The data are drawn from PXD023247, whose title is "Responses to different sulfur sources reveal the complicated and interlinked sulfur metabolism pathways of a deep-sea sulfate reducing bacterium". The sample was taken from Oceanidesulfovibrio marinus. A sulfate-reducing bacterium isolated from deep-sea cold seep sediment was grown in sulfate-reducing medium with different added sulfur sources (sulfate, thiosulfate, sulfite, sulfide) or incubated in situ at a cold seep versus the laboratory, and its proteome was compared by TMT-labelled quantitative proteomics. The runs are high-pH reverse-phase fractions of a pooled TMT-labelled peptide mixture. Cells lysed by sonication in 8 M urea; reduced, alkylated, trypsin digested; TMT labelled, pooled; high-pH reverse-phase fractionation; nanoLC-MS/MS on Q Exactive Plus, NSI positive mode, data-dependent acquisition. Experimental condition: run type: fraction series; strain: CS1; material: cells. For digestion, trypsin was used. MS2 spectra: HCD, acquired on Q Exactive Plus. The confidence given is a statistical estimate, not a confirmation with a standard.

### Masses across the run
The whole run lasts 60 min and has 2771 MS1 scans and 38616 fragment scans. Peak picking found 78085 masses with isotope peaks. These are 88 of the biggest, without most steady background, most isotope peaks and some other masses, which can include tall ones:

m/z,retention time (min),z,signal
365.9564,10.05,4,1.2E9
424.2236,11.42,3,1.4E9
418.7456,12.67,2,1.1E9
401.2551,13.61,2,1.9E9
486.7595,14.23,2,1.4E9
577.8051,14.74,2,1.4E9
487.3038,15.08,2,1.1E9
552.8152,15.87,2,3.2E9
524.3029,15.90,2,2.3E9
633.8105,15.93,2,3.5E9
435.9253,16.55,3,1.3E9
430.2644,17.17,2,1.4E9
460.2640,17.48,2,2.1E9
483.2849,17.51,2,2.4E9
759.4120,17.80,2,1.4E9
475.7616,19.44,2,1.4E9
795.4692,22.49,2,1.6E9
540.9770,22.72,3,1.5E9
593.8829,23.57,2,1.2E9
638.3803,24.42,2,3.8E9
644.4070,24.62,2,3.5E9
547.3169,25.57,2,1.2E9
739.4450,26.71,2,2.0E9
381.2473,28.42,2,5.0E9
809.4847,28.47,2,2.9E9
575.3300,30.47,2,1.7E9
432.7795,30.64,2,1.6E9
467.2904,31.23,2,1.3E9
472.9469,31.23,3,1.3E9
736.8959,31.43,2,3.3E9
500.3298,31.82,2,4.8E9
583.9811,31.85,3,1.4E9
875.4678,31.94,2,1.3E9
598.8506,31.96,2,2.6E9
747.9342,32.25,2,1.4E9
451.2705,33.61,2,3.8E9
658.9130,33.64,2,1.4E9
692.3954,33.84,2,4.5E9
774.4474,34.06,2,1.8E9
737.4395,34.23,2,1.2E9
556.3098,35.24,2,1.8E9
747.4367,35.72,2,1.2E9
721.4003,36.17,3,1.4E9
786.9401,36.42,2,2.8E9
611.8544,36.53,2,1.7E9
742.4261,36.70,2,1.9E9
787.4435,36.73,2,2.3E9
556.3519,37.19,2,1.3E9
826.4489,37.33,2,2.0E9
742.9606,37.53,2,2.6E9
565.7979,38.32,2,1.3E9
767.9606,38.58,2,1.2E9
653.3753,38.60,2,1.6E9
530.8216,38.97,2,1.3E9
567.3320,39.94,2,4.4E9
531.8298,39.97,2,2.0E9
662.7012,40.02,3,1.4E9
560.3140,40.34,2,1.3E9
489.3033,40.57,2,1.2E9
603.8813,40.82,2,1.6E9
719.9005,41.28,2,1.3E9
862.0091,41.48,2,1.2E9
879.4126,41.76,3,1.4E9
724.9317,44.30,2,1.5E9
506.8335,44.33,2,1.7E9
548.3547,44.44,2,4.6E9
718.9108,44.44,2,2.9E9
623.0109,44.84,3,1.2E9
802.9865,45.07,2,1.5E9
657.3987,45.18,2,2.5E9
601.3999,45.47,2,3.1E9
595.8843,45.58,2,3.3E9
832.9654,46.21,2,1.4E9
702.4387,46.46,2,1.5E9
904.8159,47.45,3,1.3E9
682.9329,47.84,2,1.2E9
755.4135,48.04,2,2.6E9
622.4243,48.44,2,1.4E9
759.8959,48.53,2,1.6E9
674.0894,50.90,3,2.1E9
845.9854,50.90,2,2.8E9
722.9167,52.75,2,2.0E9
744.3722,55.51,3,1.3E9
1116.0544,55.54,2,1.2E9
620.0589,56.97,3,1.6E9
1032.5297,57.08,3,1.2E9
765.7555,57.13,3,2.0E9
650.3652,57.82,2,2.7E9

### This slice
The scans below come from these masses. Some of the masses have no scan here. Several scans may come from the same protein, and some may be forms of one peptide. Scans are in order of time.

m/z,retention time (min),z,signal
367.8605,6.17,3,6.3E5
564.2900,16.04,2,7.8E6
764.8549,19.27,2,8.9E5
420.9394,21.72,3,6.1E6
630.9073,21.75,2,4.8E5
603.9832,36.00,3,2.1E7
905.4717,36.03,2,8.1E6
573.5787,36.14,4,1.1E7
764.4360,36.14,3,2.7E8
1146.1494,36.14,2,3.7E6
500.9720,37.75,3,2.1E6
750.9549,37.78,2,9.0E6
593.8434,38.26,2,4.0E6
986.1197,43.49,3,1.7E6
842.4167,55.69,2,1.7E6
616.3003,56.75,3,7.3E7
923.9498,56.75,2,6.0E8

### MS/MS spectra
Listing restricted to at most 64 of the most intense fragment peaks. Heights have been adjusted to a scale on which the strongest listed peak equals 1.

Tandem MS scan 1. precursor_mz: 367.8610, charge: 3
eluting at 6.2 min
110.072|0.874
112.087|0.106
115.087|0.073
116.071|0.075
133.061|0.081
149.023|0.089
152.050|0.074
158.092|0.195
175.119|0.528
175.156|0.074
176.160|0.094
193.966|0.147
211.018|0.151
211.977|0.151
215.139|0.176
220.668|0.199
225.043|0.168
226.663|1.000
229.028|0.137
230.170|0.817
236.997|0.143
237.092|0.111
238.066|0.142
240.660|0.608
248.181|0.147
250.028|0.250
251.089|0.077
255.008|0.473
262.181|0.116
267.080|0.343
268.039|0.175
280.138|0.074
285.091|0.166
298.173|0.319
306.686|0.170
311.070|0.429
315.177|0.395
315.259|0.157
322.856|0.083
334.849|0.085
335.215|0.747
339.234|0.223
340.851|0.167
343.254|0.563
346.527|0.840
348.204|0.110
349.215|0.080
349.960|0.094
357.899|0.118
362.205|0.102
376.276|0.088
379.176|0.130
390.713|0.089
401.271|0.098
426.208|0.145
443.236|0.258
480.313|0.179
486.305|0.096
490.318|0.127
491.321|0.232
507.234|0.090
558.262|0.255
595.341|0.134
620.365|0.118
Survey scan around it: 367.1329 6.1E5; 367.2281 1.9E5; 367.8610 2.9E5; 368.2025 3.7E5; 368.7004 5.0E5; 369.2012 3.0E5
Peak labels: 175.119 (y1 +R), 379.176 (y3 +GM(ox)), 507.234 (y4 +Q), 343.254 (b1 +(tmt)-L), 480.313 (b2 +H), 240.660 (b2++), 595.341 (b3 +D), 298.173 (b3++), 362.205 (b4++ +Q), 390.713 (b5++ +G), 158.092 (y1-NH3), 315.177 (y3-CH4SO), 443.236 (y4-CH4SO), 558.262 (y5-CH4SO), 315.259 (a1), 346.527 (precursor-CH4SO+++), 110.072 (immonium H), 112.087 (immonium R-NH3), 230.170 (whole tag)
Top hit: (tmt)-LHDQGM(ox)R [0.99]
Protein: Glycosyltransferase family 2 protein (E8L03_01825, A0ABX6NAX5)

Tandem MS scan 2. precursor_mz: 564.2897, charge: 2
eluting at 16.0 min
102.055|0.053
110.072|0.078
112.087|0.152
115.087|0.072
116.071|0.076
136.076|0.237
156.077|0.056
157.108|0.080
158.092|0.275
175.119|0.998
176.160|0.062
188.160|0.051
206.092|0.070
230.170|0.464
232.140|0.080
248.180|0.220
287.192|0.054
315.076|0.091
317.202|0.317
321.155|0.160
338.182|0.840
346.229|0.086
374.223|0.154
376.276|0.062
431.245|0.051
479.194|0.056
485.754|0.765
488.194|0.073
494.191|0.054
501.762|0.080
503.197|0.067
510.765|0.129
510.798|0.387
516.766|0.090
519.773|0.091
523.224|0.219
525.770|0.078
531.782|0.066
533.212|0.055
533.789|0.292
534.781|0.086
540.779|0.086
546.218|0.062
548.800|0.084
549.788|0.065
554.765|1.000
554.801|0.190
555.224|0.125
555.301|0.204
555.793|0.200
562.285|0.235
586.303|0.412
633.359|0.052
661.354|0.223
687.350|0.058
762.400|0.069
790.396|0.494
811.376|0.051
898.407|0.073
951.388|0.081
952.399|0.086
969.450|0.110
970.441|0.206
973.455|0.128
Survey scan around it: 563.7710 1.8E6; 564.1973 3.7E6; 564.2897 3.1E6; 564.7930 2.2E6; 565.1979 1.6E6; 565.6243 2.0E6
Peak labels: 175.119 (y1 +R), 338.182 (y2 +Y), 811.376 (y7), 317.202 (b1 +(tmt)-S), 374.223 (b2 +G), 431.245 (b3 +G), 562.285 (b4 +M), 661.354 (b5 +V), 790.396 (b6 +E), 157.108 (y1-H2O), 158.092 (y1-NH3), 321.155 (y2-NH3), 346.229 (a2), 633.359 (a5), 762.400 (a6), 523.224 (int(MVEY)), 102.055 (immonium E), 112.087 (immonium R-NH3), 136.076 (immonium Y), 230.170 (whole tag)
Top hit: (tmt)-SGGMVEYR [0.99]
Protein: Cytosolic protein (E8L03_12360, A0ABX6NGC4)

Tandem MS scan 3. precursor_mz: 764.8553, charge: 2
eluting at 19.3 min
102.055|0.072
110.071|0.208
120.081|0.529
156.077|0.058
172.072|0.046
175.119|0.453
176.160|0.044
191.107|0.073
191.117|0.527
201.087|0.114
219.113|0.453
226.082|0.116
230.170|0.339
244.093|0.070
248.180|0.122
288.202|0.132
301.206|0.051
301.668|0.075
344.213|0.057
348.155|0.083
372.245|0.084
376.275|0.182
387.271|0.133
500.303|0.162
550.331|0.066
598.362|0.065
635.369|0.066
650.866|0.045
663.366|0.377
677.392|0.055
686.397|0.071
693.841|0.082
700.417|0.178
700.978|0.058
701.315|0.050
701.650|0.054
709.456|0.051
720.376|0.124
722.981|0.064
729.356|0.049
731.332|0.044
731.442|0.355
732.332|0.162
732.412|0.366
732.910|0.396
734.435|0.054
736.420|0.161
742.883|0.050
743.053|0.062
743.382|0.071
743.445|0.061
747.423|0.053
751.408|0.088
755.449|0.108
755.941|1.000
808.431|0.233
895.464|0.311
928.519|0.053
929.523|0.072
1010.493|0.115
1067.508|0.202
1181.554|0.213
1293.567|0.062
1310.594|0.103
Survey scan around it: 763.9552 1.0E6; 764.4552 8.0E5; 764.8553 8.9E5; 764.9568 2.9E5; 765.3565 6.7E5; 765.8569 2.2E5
Peak labels: 175.119 (y1 +R), 288.202 (y2 +I), 387.271 (y3 +V), 550.331 (y4 +Y), 751.408 (y6 +SN), 808.431 (y7 +G), 895.464 (y8 +S), 1010.493 (y9 +D), 1067.508 (y10 +G), 1181.554 (y11 +N), 1310.594 (y12 +E), 219.113 (b2 +FA), 348.155 (b3 +E), 1293.567 (y12-NH3), 191.117 (a2), 102.055 (immonium E), 120.081 (immonium F)
Top hit: FAENGDSGSNYVIR [0.99]
Protein: Branched-chain amino acid ABC transporter substrate-binding protein (DQK91_04950, A0A6P1ZNW6)

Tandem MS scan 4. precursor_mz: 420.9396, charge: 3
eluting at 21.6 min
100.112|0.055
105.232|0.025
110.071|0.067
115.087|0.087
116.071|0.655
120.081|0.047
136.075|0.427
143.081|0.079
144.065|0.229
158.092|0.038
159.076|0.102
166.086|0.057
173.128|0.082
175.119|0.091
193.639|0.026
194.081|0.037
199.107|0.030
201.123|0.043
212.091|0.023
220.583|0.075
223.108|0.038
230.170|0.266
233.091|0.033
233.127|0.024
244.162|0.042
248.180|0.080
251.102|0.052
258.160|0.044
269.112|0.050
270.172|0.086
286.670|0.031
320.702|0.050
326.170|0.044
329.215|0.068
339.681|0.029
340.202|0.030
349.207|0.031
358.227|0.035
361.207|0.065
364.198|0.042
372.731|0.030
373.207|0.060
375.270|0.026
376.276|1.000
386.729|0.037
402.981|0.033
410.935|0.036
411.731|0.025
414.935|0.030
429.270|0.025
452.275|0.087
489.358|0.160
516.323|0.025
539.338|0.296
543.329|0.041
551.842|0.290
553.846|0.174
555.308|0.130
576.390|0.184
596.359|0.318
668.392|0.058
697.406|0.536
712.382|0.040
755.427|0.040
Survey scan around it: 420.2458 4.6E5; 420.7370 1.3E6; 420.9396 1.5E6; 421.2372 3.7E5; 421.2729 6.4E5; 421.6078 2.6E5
Peak labels: 376.276 (y1 +K(tmt)), 489.358 (y2 +L), 576.390 (y3 +S), 193.639 (b1++ +(tmt)-R), 258.160 (b2++ +E), 286.670 (b3++ +G), 386.729 (b5++ +IS), 429.270 (y6-H2O++), 555.308 (b3-NH3), 668.392 (b4-NH3), 755.427 (b5-NH3), 414.935 (precursor-H2O+++), 230.170 (whole tag)
Top hit: (tmt)-REGISLK(tmt) [0.99]
Protein: Rrf2 family transcriptional regulator (DQK91_07405, A0A6P1ZJP3)

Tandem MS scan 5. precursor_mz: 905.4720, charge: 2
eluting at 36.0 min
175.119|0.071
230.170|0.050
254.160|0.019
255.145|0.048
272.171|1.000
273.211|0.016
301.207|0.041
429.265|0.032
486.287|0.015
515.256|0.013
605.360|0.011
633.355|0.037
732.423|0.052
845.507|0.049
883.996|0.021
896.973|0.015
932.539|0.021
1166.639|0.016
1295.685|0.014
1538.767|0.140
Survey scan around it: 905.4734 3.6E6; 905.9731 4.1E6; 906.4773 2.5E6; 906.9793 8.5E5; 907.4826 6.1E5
Peak labels: 175.119 (y1 +R), 272.171 (y2 +P), 515.256 (y4 +QD), 301.207 (b1 +(tmt)-A), 429.265 (b2 +Q), 486.287 (b3 +G), 633.355 (b4 +F), 732.423 (b5 +V), 845.507 (b6 +I), 932.539 (b7 +S), 1166.639 (b9 +YA), 1295.685 (b10 +E), 1538.767 (b12 +QD), 254.160 (y2-H2O), 255.145 (y2-NH3), 273.211 (a1), 605.360 (a4), 230.170 (whole tag)
Top hit: (tmt)-AQGFVISYAEQDPR [0.99]
Protein: DUF2066 domain-containing protein (E8L03_02595, A0ABX6NC03)

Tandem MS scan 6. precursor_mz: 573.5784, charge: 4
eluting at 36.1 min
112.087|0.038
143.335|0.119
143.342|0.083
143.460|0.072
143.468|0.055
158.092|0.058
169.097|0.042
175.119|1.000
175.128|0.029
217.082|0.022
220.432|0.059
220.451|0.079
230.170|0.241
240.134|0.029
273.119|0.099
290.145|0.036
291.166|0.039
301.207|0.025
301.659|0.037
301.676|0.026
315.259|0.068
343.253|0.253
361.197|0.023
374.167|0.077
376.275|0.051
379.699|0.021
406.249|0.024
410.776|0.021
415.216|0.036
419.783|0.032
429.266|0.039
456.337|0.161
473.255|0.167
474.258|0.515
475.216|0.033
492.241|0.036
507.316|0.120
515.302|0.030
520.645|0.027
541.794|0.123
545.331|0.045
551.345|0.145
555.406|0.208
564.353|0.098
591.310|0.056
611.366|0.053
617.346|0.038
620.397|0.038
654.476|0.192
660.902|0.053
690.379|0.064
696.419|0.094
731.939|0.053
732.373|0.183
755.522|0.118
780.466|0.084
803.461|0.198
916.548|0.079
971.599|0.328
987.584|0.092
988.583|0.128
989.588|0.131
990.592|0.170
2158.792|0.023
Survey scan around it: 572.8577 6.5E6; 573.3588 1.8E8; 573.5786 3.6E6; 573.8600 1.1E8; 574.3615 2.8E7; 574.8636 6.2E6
Peak labels: 376.275 (y1 +K(tmt)), 507.316 (y2 +M), 620.397 (y3 +I), 611.366 (y6++ +K(tmt)DE), 660.902 (y7++ +V), 696.419 (y8++ +A), 731.939 (y9++ +A), 780.466 (y10++ +P), 520.645 (y10+++), 301.207 (b1 +(tmt)-A), 429.266 (b3 +AG), 617.346 (b5 +ST), 732.373 (b6 +D), 230.170 (whole tag)
Top hit: (tmt)-AAGSTDPAAVK(tmt)DEIMK(tmt) [0.90]
Protein: Branched-chain amino acid ABC transporter substrate-binding protein (DQK91_04950, A0A6P1ZNW6)
Probable second peptide in the scan: (tmt)-LLVVTTDR/2 at m/z 573.36, with 175.119 (y1), 290.145 (y2), 456.337 (b2), 492.241 (y4), 555.406 (b3), 591.310 (y5), 654.476 (b4), 690.379 (y6), 755.522 (b5), 803.461 (y7), 971.599 (b7)

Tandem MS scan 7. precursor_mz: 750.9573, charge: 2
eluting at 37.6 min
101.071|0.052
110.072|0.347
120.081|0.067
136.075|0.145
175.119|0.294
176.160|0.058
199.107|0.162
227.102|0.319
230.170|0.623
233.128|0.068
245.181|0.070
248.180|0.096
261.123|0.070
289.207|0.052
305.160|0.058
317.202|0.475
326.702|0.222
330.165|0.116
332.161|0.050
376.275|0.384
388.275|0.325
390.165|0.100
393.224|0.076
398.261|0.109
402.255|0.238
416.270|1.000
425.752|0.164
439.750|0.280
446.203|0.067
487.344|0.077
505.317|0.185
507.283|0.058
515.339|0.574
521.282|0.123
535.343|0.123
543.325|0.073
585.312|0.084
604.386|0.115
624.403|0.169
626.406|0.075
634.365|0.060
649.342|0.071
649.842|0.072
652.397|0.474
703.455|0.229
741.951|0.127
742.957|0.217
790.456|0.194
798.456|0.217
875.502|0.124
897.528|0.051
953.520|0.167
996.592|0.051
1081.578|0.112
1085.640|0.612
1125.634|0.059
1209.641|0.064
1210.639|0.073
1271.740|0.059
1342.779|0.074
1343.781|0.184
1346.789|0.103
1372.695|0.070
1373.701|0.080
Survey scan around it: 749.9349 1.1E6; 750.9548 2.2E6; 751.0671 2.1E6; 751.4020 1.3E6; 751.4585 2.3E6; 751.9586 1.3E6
Peak labels: 376.275 (y1 +K(tmt)), 505.317 (y2 +E), 604.386 (y3 +V), 703.455 (y4 +V), 875.502 (y6 +GD), 1085.640 (y8 +PL), 543.325 (y8++), 317.202 (b1 +(tmt)-S), 416.270 (b2 +V), 626.406 (b4 +PL), 798.456 (b6 +GD), 897.528 (b7 +V), 996.592 (b8 +V), 1125.634 (b9 +E), 398.261 (b2-H2O), 289.207 (a1), 388.275 (a2), 741.951 (precursor-H2O++), 230.170 (whole tag)
Top hit: (tmt)-SVPLGDVVEK(tmt) [0.99]
Protein: Diadenylate cyclase (dacA, A0A6P1ZIA3)

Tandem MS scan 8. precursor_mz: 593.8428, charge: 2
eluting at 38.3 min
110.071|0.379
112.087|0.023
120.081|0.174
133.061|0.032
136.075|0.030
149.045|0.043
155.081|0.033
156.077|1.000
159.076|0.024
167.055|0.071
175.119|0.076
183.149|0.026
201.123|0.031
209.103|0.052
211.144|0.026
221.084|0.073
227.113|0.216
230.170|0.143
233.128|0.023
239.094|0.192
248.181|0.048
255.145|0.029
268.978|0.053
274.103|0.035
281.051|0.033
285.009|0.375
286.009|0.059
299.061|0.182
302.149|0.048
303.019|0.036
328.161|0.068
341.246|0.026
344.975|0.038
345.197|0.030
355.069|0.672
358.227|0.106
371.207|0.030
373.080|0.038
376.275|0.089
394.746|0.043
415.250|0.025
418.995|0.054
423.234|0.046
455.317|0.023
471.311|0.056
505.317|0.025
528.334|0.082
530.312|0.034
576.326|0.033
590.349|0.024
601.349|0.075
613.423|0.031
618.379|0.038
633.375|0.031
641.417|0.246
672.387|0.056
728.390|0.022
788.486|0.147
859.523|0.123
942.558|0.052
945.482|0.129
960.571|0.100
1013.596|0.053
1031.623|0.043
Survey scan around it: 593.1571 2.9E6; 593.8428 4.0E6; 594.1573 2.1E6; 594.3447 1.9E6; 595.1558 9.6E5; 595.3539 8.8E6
Peak labels: 156.077 (y1 +H), 227.113 (y2 +A), 328.161 (y3 +T), 358.227 (b1 +(tmt)-Q), 471.311 (b2 +L), 528.334 (b3 +G), 641.417 (b4 +L), 788.486 (b5 +F), 859.523 (b6 +A), 960.571 (b7 +T), 209.103 (y2-H2O), 942.558 (b7-H2O), 1013.596 (b8-H2O), 613.423 (a4), 110.071 (immonium H), 120.081 (immonium F), 230.170 (whole tag)
Top hit: (tmt)-QLGLFATAH [0.99]
Protein: DUF2066 domain-containing protein (E8L03_02595, A0ABX6NC03)

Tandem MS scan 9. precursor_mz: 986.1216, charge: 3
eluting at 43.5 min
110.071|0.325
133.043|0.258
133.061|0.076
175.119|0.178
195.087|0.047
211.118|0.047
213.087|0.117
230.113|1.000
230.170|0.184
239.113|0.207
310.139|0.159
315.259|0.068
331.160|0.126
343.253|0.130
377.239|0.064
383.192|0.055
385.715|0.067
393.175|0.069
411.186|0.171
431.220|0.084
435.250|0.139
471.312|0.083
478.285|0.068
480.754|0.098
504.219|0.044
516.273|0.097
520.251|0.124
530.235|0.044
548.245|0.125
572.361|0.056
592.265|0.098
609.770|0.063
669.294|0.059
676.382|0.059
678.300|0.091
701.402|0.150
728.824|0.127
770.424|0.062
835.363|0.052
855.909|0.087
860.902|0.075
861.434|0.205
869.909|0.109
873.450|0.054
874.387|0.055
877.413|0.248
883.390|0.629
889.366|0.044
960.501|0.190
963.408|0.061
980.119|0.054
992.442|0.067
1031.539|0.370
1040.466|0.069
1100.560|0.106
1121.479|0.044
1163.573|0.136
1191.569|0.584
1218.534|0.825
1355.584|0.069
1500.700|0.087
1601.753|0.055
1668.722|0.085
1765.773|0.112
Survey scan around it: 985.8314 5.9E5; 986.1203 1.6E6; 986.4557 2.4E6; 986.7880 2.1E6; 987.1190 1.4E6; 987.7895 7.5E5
Peak labels: 175.119 (y1 +R), 592.265 (y4 +C(cam)AW), 877.413 (y6 +WV), 992.442 (y7 +D), 1121.479 (y8 +E), 1218.534 (y9 +P), 609.770 (y9++), 1355.584 (y10 +H), 678.300 (y10++), 728.824 (y11++ +T), 1668.722 (y13 +PD), 1765.773 (y14 +P), 883.390 (y14++), 963.408 (y15++ +C(cam)), 343.253 (b1 +(tmt)-I), 471.312 (b2 +Q), 572.361 (b3 +T), 701.402 (b4 +E), 861.434 (b5 +C(cam)), 960.501 (b6 +V), 1031.539 (b7 +A), 1191.569 (b8 +C(cam)), 1500.700 (b11 +PPD), 1601.753 (b12 +T), 869.909 (b13++ +H), 1040.466 (b16++ +PED), 669.294 (y10-H2O++), 874.387 (y14-H2O++), 860.902 (b13-H2O++), 315.259 (a1), 1163.573 (a8), 980.119 (precursor-H2O+++), 211.118 (int(TH-CO)), 213.087 (int(PD)), 230.113 (int(QT)), 239.113 (int(TH)), 310.139 (int(PPD)), 411.186 (int(PPDT)), 548.245 (int(PPDTH)), 110.071 (immonium H), 133.043 (immonium C(cam)), 230.170 (whole tag)
Top hit: (tmt)-IQTEC(cam)VAC(cam)PPDTHPEDWVC(cam)AWR [0.99]
Protein: Cytosolic protein (E8L03_12360, A0ABX6NGC4)

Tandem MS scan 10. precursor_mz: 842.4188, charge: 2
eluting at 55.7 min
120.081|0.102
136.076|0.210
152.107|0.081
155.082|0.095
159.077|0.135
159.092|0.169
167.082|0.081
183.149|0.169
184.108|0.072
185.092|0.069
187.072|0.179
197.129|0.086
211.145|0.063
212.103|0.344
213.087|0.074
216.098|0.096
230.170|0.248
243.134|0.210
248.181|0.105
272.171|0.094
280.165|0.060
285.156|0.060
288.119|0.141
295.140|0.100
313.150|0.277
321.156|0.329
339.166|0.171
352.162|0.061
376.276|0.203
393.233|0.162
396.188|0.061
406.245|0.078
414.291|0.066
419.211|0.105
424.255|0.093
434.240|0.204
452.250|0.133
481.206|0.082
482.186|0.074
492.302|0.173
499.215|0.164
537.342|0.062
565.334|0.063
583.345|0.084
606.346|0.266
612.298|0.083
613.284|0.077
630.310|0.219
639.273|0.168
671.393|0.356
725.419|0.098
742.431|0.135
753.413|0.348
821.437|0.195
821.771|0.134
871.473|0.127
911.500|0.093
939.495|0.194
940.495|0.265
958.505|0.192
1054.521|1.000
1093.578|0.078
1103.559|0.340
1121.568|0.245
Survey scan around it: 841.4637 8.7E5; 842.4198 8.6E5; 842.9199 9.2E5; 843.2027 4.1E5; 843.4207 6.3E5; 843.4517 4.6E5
Peak labels: 419.211 (y4), 630.310 (y6 +PN), 393.233 (b1 +(tmt)-Y), 492.302 (b2 +V), 606.346 (b3 +N), 753.413 (b4 +F), 939.495 (b5 +W), 1054.521 (b6 +D), 243.134 (y2-H2O), 612.298 (y6-H2O), 613.284 (y6-NH3), 725.419 (a4), 911.500 (a5), 288.119 (int(TGE)), 295.140 (int(PNT-H2O)), 313.150 (int(PNT)), 499.215 (int(PNTGE)), 120.081 (immonium F), 136.076 (immonium Y), 159.092 (immonium W), 230.170 (whole tag)
Top hit: (tmt)-YVNFWDPNTGEL [0.99]
Protein: Branched-chain amino acid ABC transporter substrate-binding protein (DQK91_04950, A0A6P1ZNW6)

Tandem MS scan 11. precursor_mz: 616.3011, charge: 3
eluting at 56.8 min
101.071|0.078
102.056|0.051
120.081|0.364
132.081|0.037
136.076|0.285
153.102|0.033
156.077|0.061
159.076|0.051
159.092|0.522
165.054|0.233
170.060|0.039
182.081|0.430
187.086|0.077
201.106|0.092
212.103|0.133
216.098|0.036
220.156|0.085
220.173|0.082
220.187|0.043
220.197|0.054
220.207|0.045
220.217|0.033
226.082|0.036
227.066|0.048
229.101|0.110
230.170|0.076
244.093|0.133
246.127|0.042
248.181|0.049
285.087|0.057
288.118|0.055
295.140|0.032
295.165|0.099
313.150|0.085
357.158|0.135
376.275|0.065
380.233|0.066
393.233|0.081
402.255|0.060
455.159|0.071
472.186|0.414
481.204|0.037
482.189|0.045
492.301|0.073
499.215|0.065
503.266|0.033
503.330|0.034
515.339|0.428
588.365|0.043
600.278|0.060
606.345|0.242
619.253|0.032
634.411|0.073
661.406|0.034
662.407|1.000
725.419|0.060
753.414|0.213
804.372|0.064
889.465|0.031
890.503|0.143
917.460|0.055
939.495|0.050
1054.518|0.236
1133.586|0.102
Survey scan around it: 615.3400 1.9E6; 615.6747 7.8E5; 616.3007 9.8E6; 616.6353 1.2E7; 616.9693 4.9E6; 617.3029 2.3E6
Compared with scan 10, the neutral mass is about 163.06 Da heavier. Recurring here: that scan's b1, b2, b3, b4, b5 and b6.
Peak labels: 182.081 (y1 +Y), 295.165 (y2 +L), 393.233 (b1 +(tmt)-Y), 492.301 (b2 +V), 606.345 (b3 +N), 753.414 (b4 +F), 939.495 (b5 +W), 1054.518 (b6 +D), 725.419 (a4), 288.118 (int(TGE)), 295.140 (int(PNT-H2O)), 313.150 (int(PNT)), 499.215 (int(PNTGE)), 102.056 (immonium E), 120.081 (immonium F), 136.076 (immonium Y), 159.092 (immonium W), 230.170 (whole tag)
Top hit: (tmt)-YVNFWDPNTGELY [0.99]
Protein: Branched-chain amino acid ABC transporter substrate-binding protein (DQK91_04950, A0A6P1ZNW6)

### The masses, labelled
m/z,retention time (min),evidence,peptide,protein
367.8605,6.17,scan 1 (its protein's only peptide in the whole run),(tmt)-LHDQGM(ox)R,Glycosyltransferase family 2 protein (A0ABX6NAX5) (rests on one peptide)
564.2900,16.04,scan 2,(tmt)-SGGMVEYR,Cytosolic protein (A0ABX6NGC4)
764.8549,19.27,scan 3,FAENGDSGSNYVIR,Branched-chain amino acid ABC transporter substrate-binding protein (A0A6P1ZNW6)
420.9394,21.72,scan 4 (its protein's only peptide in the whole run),(tmt)-REGISLK(tmt),Rrf2 family transcriptional regulator (A0A6P1ZJP3) (rests on one peptide)
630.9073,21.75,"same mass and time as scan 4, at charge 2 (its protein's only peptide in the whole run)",(tmt)-REGISLK(tmt),Rrf2 family transcriptional regulator (A0A6P1ZJP3) (rests on one peptide)
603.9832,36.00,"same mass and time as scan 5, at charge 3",(tmt)-AQGFVISYAEQDPR,DUF2066 domain-containing protein (A0ABX6NC03)
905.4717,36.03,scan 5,(tmt)-AQGFVISYAEQDPR,DUF2066 domain-containing protein (A0ABX6NC03)
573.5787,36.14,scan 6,(tmt)-AAGSTDPAAVK(tmt)DEIMK(tmt),Branched-chain amino acid ABC transporter substrate-binding protein (A0A6P1ZNW6)
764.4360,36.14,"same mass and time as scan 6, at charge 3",(tmt)-AAGSTDPAAVK(tmt)DEIMK(tmt),Branched-chain amino acid ABC transporter substrate-binding protein (A0A6P1ZNW6)
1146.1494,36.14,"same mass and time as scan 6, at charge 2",(tmt)-AAGSTDPAAVK(tmt)DEIMK(tmt),Branched-chain amino acid ABC transporter substrate-binding protein (A0A6P1ZNW6)
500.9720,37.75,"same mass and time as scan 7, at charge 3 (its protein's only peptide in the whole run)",(tmt)-SVPLGDVVEK(tmt),dacA (rests on one peptide)
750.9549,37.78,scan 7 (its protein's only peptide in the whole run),(tmt)-SVPLGDVVEK(tmt),dacA (rests on one peptide)
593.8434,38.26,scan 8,(tmt)-QLGLFATAH,DUF2066 domain-containing protein (A0ABX6NC03)
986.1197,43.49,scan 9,(tmt)-IQTEC(cam)VAC(cam)PPDTHPEDWVC(cam)AWR,Cytosolic protein (A0ABX6NGC4)
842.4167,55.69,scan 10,(tmt)-YVNFWDPNTGEL,Branched-chain amino acid ABC transporter substrate-binding protein (A0A6P1ZNW6)
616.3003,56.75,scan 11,(tmt)-YVNFWDPNTGELY,Branched-chain amino acid ABC transporter substrate-binding protein (A0A6P1ZNW6)
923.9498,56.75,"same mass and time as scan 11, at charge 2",(tmt)-YVNFWDPNTGELY,Branched-chain amino acid ABC transporter substrate-binding protein (A0A6P1ZNW6)

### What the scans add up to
- Scans 2 and 9: 2 peptides of Cytosolic protein (E8L03_12360, A0ABX6NGC4). These scans cover residues 200-207 and 217-238 of its 242 residues.
- Scans 3, 6, 10 and 11: 4 peptides of Branched-chain amino acid ABC transporter substrate-binding protein (DQK91_04950, A0A6P1ZNW6). These scans cover residues 318-333, 345-358 and 365-377 of its 377 residues.
- Scans 5 and 8: 2 peptides of DUF2066 domain-containing protein (E8L03_02595, A0ABX6NC03). These scans cover residues 92-105 and 131-139 of its 446 residues.